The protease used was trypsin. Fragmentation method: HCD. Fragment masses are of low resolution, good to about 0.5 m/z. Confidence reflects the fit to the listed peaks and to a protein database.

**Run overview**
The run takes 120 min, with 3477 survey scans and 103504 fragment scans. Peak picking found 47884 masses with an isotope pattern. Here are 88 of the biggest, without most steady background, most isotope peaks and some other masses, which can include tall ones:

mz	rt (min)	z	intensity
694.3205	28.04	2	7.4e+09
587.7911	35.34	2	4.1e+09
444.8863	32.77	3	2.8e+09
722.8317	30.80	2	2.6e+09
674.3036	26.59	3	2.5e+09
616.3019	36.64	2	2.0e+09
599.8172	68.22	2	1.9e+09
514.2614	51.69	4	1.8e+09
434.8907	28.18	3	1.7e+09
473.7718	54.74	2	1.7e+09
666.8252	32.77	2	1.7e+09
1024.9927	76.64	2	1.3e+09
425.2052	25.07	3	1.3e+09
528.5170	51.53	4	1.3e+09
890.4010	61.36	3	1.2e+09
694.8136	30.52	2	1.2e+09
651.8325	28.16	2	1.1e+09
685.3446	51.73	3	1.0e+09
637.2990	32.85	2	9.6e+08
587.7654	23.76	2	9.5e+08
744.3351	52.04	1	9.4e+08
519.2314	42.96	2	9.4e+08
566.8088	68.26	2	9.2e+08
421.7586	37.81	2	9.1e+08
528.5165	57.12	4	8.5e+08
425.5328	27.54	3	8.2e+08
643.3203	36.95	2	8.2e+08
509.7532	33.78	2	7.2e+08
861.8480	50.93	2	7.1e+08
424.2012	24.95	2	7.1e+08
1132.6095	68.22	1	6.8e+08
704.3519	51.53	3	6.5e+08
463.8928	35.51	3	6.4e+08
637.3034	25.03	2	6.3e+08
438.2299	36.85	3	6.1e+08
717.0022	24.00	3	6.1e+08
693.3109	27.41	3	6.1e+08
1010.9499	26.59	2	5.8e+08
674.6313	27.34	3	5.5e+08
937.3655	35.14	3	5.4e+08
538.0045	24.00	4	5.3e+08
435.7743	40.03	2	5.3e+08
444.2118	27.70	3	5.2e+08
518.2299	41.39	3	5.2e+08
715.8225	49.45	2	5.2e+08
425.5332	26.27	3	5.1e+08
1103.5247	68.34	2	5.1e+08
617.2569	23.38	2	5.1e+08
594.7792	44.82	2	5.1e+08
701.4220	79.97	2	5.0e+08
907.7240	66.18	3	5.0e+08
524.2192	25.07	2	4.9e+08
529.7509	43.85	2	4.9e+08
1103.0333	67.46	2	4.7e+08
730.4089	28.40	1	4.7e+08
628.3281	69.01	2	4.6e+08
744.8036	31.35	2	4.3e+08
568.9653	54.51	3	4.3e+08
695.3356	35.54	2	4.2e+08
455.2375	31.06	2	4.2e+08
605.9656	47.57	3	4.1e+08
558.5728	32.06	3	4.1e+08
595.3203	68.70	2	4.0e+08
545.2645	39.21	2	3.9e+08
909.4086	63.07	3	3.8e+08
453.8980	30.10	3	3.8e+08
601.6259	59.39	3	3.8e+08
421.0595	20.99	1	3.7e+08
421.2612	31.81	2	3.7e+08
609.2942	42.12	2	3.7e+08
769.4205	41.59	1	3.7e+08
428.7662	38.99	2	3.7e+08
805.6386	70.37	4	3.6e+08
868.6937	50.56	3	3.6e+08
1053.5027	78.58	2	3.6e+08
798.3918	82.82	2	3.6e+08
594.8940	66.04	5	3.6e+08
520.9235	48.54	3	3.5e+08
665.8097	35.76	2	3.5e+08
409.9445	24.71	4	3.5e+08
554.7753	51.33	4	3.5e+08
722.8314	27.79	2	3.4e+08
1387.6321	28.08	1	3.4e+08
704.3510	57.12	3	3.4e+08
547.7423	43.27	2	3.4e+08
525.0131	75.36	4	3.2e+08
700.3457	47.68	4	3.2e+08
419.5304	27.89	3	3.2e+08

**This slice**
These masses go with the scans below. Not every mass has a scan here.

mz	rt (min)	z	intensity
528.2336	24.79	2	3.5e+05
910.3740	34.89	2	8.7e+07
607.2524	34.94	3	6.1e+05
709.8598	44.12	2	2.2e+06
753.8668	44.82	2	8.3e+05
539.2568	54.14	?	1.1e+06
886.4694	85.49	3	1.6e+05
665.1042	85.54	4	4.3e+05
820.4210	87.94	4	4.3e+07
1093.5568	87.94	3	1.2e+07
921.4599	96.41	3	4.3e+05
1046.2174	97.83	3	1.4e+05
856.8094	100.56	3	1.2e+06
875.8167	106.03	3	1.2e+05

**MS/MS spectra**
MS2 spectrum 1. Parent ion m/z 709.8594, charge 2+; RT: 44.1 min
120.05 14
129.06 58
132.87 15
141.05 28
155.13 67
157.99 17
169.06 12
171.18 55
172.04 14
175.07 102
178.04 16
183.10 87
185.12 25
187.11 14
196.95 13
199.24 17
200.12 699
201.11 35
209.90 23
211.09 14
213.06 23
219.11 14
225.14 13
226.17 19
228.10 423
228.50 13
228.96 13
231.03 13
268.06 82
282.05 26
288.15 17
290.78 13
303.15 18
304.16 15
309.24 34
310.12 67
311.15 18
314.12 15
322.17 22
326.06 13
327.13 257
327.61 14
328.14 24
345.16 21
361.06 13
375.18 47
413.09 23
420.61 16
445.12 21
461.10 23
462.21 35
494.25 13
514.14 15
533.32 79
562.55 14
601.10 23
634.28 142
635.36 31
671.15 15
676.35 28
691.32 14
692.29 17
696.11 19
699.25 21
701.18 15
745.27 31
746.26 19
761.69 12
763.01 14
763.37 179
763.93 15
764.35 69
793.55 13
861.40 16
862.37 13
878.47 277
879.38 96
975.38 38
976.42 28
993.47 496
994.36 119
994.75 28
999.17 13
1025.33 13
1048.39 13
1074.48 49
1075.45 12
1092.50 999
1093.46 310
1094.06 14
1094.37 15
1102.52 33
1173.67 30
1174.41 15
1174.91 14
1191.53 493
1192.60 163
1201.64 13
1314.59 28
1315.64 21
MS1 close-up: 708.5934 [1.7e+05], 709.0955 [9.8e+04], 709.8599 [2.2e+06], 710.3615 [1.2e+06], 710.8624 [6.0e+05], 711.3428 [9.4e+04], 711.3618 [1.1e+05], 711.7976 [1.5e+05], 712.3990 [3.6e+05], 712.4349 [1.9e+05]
First choice: NLVVDDETASSLR [secure]
Peak annotations: 175.07 y1, 375.18 y3, 462.21 y4, 533.32 y5, 634.28 y6, 763.37 y7, 878.47 y8, 993.47 y9, 1092.50 y10, 1191.53 y11, 228.10 b2, 327.13 b3, 445.12 y4-NH3, 745.27 y7-H2O, 975.38 y9-H2O, 1074.48 y10-H2O, 1173.67 y11-H2O, 309.24 b3-H2O, 310.12 b3-NH3, 200.12 a2, 635.36 y6 M+1, 746.26 y7-H2O M+1, 879.38 y8 M+1, 994.36 y9 M+1, 1093.46 y10 M+1, 1192.60 y11 M+1

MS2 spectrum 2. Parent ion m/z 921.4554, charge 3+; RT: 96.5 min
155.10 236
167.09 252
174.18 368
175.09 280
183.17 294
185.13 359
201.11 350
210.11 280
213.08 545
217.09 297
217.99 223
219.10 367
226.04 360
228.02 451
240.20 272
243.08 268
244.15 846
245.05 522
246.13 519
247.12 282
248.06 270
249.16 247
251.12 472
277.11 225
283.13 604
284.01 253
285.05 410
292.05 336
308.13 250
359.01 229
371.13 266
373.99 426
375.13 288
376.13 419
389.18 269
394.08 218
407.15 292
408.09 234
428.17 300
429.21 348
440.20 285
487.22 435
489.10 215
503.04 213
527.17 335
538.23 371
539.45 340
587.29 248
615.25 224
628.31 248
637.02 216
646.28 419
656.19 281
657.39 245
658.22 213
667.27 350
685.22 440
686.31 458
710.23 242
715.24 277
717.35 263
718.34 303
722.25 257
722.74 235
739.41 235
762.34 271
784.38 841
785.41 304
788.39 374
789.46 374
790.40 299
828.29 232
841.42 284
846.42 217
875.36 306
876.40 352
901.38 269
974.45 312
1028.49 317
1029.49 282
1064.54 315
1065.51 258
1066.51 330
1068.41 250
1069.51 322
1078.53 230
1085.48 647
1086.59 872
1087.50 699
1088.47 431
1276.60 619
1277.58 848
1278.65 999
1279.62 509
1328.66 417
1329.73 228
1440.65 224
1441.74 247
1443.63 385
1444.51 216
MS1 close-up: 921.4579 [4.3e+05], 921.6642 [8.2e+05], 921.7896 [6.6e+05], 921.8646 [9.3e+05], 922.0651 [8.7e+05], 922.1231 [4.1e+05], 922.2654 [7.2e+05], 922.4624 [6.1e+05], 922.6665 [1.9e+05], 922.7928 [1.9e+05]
First choice: [+57.0215]-STLSVTC[+57.0215]LVTGFYPDYIAVEWQR [uncertain]
Peak annotations: 489.10 y3, 717.35 y5, 788.39 y6, 901.38 y7, 1064.54 y8, 1276.60 y10, 646.28 b6, 285.05 y2-H2O, 428.17 b4-H2O, 628.31 b6-H2O, 359.01 b3 or y5^2+, 1065.51 y8 M+1

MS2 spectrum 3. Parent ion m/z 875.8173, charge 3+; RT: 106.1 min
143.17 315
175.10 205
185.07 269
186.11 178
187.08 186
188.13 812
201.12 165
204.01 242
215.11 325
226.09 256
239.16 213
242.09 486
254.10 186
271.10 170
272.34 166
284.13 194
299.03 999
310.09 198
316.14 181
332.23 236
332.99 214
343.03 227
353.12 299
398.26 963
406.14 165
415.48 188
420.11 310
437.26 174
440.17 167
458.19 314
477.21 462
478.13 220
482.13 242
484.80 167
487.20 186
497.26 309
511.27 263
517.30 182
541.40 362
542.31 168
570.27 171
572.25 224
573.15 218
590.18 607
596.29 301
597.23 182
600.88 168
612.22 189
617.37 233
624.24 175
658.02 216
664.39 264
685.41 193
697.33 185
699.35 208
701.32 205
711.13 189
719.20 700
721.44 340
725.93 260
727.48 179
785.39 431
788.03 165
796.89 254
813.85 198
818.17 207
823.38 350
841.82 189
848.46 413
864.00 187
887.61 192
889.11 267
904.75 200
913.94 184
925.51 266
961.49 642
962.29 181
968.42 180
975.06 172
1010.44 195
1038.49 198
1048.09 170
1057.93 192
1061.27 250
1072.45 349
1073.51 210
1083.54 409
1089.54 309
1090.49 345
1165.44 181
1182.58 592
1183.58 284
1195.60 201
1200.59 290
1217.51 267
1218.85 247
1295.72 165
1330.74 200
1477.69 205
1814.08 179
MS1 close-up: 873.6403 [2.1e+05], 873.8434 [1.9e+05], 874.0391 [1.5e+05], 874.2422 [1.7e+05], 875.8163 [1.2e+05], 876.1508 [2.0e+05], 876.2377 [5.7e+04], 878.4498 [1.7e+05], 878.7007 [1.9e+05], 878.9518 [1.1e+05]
First choice: [+57.0215]-IQVLTDKIDVLLQQIEELGSEGK [favoured]
Peak annotations: 204.01 y2, 420.11 y4, 477.21 y5, 239.16 y5^2+, 590.18 y6, 719.20 y7, 848.46 y8, 961.49 y9, 1089.54 y10, 1217.51 y11, 1330.74 y12, 1057.93 y19^2+, 299.03 b2, 398.26 b3, 511.27 b4, 612.22 b5, 727.48 b6, 968.42 b8, 484.80 b8^2+, 1083.54 b9, 1182.58 b10, 1295.72 b11, 187.08 y2-NH3, 316.14 y3-NH3, 572.25 y6-H2O, 701.32 y7-H2O, 143.17 a1, 271.10 a2, 699.35 a6, 962.29 y9 M+1, 1183.58 b10 M+1

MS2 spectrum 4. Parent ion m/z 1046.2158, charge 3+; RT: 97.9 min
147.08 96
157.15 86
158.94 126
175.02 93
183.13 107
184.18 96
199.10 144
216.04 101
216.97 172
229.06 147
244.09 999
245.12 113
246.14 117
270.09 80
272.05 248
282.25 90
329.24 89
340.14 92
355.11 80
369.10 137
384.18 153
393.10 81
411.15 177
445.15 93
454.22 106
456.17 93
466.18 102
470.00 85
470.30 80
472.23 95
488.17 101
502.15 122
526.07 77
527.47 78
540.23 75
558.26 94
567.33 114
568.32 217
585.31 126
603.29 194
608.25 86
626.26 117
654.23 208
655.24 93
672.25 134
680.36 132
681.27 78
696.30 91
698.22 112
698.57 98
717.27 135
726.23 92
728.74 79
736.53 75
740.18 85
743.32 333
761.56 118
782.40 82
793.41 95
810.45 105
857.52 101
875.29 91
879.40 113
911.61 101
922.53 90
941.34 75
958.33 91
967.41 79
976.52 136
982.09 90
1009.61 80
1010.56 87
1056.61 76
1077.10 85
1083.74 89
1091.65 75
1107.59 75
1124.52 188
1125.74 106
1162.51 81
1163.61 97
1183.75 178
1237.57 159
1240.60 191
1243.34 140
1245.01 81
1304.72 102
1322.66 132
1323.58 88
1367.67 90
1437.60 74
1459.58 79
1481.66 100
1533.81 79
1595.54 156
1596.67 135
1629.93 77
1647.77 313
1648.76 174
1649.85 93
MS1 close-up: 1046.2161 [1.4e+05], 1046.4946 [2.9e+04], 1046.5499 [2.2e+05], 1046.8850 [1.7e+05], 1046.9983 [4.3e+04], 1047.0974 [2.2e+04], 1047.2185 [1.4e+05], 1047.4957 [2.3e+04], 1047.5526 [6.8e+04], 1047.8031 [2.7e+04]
First choice: [+57.0215]-DVTDTTALITWSKPLAEIDSIELTYGVK [favoured]
Peak annotations: 147.08 y1, 246.14 y2, 466.18 y4, 567.33 y5, 680.36 y6, 922.53 y8, 1009.61 y9, 1124.52 y10, 1237.57 y11, 1437.60 y13, 1647.77 y15, 272.05 b2, 488.17 b4, 229.06 y2-NH3, 1107.59 y10-NH3, 1533.81 y14-NH3, 1629.93 y15-H2O, 355.11 b3-H2O, 672.25 b6-H2O, 743.32 b7-H2O, 941.34 b17-H2O^2+, 244.09 a2, 158.94 imm(W), 1648.76 y15 M+1

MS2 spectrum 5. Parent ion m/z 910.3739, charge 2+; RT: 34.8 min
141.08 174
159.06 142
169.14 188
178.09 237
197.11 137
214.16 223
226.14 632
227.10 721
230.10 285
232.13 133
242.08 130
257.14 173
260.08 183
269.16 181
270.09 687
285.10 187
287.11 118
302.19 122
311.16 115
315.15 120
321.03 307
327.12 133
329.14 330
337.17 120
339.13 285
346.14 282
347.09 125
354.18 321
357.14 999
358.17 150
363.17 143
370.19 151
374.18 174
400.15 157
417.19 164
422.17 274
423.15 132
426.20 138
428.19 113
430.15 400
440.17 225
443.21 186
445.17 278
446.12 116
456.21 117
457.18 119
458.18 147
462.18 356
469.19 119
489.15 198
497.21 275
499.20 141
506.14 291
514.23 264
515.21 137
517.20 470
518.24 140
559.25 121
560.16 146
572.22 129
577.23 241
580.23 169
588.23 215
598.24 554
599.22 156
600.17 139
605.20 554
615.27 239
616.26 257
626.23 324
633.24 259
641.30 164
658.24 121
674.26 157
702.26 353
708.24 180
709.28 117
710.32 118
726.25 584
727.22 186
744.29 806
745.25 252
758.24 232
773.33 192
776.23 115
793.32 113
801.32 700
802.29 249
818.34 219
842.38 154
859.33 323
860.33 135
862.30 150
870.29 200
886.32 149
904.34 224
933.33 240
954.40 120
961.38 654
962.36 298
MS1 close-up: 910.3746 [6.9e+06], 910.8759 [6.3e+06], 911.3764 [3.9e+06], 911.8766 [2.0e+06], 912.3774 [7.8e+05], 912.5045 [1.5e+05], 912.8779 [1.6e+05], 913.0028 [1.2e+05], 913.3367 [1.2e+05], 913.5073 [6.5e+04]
First choice: VGGAC[+57.0215]C[+57.0215]PVC[+57.0215]PGDSTGTQP [probable]
Peak annotations: 859.33 y9, 214.16 b3, 285.10 b4, 445.17 b5, 605.20 b6, 702.26 b7, 801.32 b8, 961.38 b9, 226.14 y2-H2O, 227.10 y2-NH3, 327.12 y3-H2O, 572.22 y6-H2O, 842.38 y9-NH3, 257.14 a4, 417.19 a5, 577.23 a6, 674.26 a7, 773.33 a8, 446.12 b5 M+1, 802.29 b8 M+1, 860.33 y9 M+1, 962.36 b9 M+1

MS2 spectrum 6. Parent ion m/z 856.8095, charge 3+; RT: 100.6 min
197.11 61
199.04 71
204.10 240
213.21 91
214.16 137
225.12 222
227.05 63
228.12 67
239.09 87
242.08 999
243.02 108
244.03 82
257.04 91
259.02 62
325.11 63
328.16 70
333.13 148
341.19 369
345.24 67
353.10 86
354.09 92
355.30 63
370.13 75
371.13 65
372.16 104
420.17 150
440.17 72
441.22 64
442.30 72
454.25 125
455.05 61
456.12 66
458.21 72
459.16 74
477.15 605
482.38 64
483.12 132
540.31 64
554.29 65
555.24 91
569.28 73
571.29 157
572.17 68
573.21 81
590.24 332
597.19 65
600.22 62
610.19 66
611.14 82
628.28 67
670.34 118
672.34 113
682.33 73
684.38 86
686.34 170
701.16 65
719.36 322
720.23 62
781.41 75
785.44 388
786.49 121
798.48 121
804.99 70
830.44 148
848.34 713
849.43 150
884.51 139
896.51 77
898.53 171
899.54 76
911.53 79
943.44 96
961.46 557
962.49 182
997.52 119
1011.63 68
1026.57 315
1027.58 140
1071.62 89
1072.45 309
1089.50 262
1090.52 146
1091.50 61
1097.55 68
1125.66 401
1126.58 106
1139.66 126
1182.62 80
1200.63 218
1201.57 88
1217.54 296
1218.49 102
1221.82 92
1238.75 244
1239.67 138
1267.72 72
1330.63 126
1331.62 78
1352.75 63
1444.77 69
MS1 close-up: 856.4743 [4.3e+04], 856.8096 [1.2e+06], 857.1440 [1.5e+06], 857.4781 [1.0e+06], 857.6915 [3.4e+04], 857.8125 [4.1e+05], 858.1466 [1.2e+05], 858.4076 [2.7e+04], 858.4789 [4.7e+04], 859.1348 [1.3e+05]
First choice: IQVLTDKIDVLLQQIEELGSEGK [secure]
Peak annotations: 204.10 y2, 333.13 y3, 420.17 y4, 477.15 y5, 239.09 y5^2+, 590.24 y6, 719.36 y7, 848.34 y8, 961.46 y9, 1089.50 y10, 1217.54 y11, 1330.63 y12, 242.08 b2, 341.19 b3, 454.25 b4, 555.24 b5, 670.34 b6, 798.48 b7, 911.53 b8, 1026.57 b9, 1125.66 b10, 1238.75 b11, 459.16 y5-H2O, 573.21 y6-NH3, 830.44 y8-H2O, 943.44 y9-H2O, 1072.45 y10-NH3, 600.22 y11-H2O^2+, 225.12 b2-NH3, 781.41 b7-NH3, 214.16 a2, 720.23 y7 M+1, 849.43 y8 M+1, 962.49 y9 M+1, 1027.58 b9 M+1, 1090.52 y10 M+1, 1126.58 b10 M+1, 1218.49 y11 M+1, 1239.67 b11 M+1, 1331.62 y12 M+1

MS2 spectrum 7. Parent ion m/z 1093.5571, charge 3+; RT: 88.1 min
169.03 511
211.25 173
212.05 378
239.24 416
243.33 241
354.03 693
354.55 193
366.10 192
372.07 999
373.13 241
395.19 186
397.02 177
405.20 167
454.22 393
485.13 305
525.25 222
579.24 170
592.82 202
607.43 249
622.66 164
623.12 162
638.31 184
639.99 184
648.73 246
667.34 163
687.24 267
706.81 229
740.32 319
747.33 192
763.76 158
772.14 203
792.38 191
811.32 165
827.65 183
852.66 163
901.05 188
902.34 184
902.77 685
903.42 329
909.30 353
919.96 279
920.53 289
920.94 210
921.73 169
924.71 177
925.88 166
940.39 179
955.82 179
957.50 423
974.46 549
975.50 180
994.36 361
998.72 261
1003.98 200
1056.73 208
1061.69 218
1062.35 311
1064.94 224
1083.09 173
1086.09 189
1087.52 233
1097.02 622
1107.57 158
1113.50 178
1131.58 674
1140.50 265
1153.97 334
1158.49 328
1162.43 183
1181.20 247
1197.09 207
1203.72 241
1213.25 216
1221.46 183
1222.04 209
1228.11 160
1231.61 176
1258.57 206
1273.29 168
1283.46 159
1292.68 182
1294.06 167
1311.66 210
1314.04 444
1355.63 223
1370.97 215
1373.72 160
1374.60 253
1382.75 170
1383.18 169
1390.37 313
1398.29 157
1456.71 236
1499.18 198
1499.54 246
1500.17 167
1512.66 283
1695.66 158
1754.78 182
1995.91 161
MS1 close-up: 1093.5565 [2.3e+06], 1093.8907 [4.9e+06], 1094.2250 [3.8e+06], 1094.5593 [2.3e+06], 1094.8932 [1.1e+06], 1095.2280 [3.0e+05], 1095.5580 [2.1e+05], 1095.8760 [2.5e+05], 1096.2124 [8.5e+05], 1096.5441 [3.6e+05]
First choice: APLPNLEALHQVEIELSEHALTTDTAIHTD [secure]
Peak annotations: 372.07 y3, 485.13 y4, 974.46 y9, 1158.49 y11, 623.12 y17^3+, 1995.91 y18, 998.72 y18^2+, 1499.54 y27^2+, 169.03 b2, 592.82 b11^2+, 706.81 b13^2+, 1097.02 b20^2+, 1203.72 b22^2+, 1311.66 b24^2+, 354.03 y3-H2O, 1140.50 y11-H2O, 1228.11 y22-H2O^2+, 373.13 y3 M+1, 975.50 y9 M+1

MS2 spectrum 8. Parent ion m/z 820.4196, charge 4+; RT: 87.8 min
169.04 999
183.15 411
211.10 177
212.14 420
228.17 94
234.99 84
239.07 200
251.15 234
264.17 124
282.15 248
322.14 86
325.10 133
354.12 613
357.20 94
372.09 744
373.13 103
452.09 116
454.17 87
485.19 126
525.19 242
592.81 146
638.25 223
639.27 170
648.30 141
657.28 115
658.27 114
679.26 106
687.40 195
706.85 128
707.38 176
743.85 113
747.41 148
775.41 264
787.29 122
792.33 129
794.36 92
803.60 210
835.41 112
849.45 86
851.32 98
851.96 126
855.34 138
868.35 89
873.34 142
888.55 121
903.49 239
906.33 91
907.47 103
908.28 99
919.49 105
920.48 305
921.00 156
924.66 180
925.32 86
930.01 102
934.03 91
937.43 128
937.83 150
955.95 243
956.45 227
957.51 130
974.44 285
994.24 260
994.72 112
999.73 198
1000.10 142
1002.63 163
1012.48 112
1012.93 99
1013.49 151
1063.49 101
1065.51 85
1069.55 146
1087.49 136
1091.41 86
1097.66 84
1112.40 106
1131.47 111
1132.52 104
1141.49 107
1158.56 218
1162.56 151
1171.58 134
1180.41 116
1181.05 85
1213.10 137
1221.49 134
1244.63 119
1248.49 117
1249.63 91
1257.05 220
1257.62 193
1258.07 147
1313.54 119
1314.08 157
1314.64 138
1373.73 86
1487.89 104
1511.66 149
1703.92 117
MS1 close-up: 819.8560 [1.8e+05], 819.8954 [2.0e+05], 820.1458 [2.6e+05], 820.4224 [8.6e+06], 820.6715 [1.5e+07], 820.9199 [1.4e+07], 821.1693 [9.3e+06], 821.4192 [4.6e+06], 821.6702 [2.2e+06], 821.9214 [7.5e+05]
The same neutral mass as scan 7, at another charge and at about the same time. Recurring here: that scan's b2, b11^2+, b13^2+, y3, y4, y9 and y11.
First choice: APLPNLEALHQVEIELSEHALTTDTAIHTD [secure]
Peak annotations: 234.99 y2, 372.09 y3, 485.19 y4, 657.28 y6, 873.34 y8, 974.44 y9, 1087.49 y10, 1158.56 y11, 648.30 y12^2+, 1511.66 y14, 934.03 y17^2+, 1181.05 y21^2+, 169.04 b2, 282.15 b3, 919.49 b9, 592.81 b11^2+, 706.85 b13^2+, 354.12 y3-H2O, 855.34 y8-H2O, 956.45 y9-H2O, 264.17 b3-H2O, 373.13 y3 M+1, 957.51 y9-H2O M+1

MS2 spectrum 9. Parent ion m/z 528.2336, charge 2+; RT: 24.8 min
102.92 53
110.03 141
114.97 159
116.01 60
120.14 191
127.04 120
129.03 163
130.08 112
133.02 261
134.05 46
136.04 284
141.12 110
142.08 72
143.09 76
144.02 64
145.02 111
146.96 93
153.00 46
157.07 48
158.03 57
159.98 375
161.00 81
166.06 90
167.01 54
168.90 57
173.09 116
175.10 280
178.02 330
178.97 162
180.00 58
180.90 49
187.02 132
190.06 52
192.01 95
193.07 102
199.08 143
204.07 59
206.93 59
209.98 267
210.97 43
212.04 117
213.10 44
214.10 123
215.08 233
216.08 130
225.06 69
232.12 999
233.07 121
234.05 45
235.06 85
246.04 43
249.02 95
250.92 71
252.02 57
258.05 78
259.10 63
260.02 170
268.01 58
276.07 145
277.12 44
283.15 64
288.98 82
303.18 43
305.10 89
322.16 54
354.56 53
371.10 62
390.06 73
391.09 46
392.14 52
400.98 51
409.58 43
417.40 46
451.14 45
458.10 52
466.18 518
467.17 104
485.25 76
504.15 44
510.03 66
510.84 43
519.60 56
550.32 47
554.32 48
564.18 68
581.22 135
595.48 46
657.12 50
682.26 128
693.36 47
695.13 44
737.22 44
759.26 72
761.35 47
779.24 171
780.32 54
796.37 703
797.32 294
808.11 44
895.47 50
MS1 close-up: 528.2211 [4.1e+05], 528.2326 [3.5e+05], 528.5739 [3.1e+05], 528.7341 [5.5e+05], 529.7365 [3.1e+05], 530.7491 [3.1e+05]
First choice: C[+57.0215]VNTDGSFR [secure]
Peak annotations: 175.10 y1, 322.16 y2, 466.18 y4, 581.22 y5, 682.26 y6, 796.37 y7, 895.47 y8, 260.02 b2, 157.07 y1-H2O, 158.03 y1-NH3, 305.10 y2-NH3, 392.14 y3-NH3, 564.18 y5-NH3, 779.24 y7-NH3, 458.10 b4-NH3, 133.02 a1, 232.12 a2, 120.14 imm(F), 467.17 y4 M+1, 780.32 y7-NH3 M+1, 797.32 y7 M+1

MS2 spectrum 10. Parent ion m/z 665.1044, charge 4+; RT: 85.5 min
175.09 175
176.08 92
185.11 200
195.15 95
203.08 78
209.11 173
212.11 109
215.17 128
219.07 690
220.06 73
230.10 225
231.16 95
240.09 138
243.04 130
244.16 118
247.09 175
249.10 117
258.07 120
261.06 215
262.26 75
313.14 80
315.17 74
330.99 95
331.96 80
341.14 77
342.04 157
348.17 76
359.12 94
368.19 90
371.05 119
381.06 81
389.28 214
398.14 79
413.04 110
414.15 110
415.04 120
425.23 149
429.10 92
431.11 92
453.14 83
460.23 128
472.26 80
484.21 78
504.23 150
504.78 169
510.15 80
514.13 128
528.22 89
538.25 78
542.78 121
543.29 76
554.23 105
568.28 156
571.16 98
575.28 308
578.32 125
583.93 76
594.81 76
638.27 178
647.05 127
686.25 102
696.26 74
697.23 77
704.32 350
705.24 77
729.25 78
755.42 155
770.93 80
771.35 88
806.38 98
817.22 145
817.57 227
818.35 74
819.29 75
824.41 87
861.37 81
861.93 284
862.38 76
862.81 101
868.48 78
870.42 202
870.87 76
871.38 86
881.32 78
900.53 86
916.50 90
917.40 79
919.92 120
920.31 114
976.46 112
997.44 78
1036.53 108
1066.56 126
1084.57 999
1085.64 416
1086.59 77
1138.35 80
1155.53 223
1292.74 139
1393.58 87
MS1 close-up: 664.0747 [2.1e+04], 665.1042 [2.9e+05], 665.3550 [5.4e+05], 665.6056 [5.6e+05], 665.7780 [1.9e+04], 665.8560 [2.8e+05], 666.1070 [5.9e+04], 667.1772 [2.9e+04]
First choice: VFTTQELVQAFTHAPAVLEADKGGK [secure]
Peak annotations: 261.06 y3, 389.28 y4, 195.15 y4^2+, 504.23 y5, 575.28 y6, 704.32 y7, 817.57 y8, 916.50 y9, 1084.57 y11, 542.78 y11^2+, 578.32 y12^2+, 1292.74 y13, 647.05 y13^2+, 1393.58 y14, 697.23 y14^2+, 806.38 y16^2+, 538.25 y16^3+, 870.42 y17^2+, 919.92 y18^2+, 976.46 y19^2+, 247.09 b2, 348.17 b3, 819.29 b7, 243.04 y3-H2O, 686.25 y7-H2O, 1066.56 y11-H2O, 431.11 b4-H2O, 900.53 b8-H2O, 219.07 a2, 770.93 y15^2+ or y22^3+, 1155.53 y12 or y22^2+, 705.24 y7 M+1, 1085.64 y11 M+1

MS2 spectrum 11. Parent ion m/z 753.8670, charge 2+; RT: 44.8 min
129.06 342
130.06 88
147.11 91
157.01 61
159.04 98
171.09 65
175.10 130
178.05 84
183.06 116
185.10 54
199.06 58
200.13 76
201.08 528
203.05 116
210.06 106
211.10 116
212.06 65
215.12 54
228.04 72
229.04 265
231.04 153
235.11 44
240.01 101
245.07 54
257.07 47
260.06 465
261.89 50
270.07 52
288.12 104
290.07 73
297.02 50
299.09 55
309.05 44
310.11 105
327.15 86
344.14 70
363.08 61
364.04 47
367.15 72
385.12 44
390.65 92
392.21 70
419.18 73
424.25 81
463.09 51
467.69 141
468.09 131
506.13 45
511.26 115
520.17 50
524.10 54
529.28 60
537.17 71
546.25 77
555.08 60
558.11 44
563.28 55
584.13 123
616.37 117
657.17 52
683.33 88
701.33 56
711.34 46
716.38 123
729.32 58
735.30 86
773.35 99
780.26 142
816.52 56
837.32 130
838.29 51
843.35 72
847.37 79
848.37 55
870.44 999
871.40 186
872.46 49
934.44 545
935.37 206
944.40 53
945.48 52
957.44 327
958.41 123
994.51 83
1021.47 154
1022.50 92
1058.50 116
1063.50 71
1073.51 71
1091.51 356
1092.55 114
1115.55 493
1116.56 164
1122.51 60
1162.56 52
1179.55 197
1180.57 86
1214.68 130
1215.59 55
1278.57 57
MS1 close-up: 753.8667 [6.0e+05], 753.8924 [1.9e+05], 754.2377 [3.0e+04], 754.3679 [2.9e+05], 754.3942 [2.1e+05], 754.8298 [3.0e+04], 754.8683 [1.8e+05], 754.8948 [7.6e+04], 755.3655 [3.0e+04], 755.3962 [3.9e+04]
First choice: EVVGTSPGPVFM[+15.9949]DR [secure]
Peak annotations: 175.10 y1, 290.07 y2, 584.13 y4, 683.33 y5, 780.26 y6, 837.32 y7, 934.44 y8, 467.69 y8^2+, 1021.47 y9, 511.26 y9^2+, 1122.51 y10, 1179.55 y11, 1278.57 y12, 229.04 b2, 385.12 b4, 157.01 y1-H2O, 1162.56 y11-NH3, 211.10 b2-H2O, 310.11 b3-H2O, 367.15 b4-H2O, 201.08 a2, 838.29 y7 M+1, 935.37 y8 M+1, 1022.50 y9 M+1, 1180.57 y11 M+1

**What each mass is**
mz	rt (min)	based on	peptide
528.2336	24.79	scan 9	C[+57.0215]VNTDGSFR
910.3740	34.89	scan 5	VGGAC[+57.0215]C[+57.0215]PVC[+57.0215]PGDSTGTQP
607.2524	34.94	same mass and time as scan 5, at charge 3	VGGAC[+57.0215]C[+57.0215]PVC[+57.0215]PGDSTGTQP
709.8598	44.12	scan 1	NLVVDDETASSLR
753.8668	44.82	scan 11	EVVGTSPGPVFM[+15.9949]DR
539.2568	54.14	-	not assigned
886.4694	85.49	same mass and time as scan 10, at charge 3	VFTTQELVQAFTHAPAVLEADKGGK
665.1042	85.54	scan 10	VFTTQELVQAFTHAPAVLEADKGGK
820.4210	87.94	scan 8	APLPNLEALHQVEIELSEHALTTDTAIHTD
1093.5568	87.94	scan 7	APLPNLEALHQVEIELSEHALTTDTAIHTD
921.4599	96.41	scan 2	[+57.0215]-STLSVTC[+57.0215]LVTGFYPDYIAVEWQR (only a guess)
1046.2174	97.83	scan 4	[+57.0215]-DVTDTTALITWSKPLAEIDSIELTYGVK (uncertain)
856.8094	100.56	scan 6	IQVLTDKIDVLLQQIEELGSEGK
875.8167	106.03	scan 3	[+57.0215]-IQVLTDKIDVLLQQIEELGSEGK (uncertain)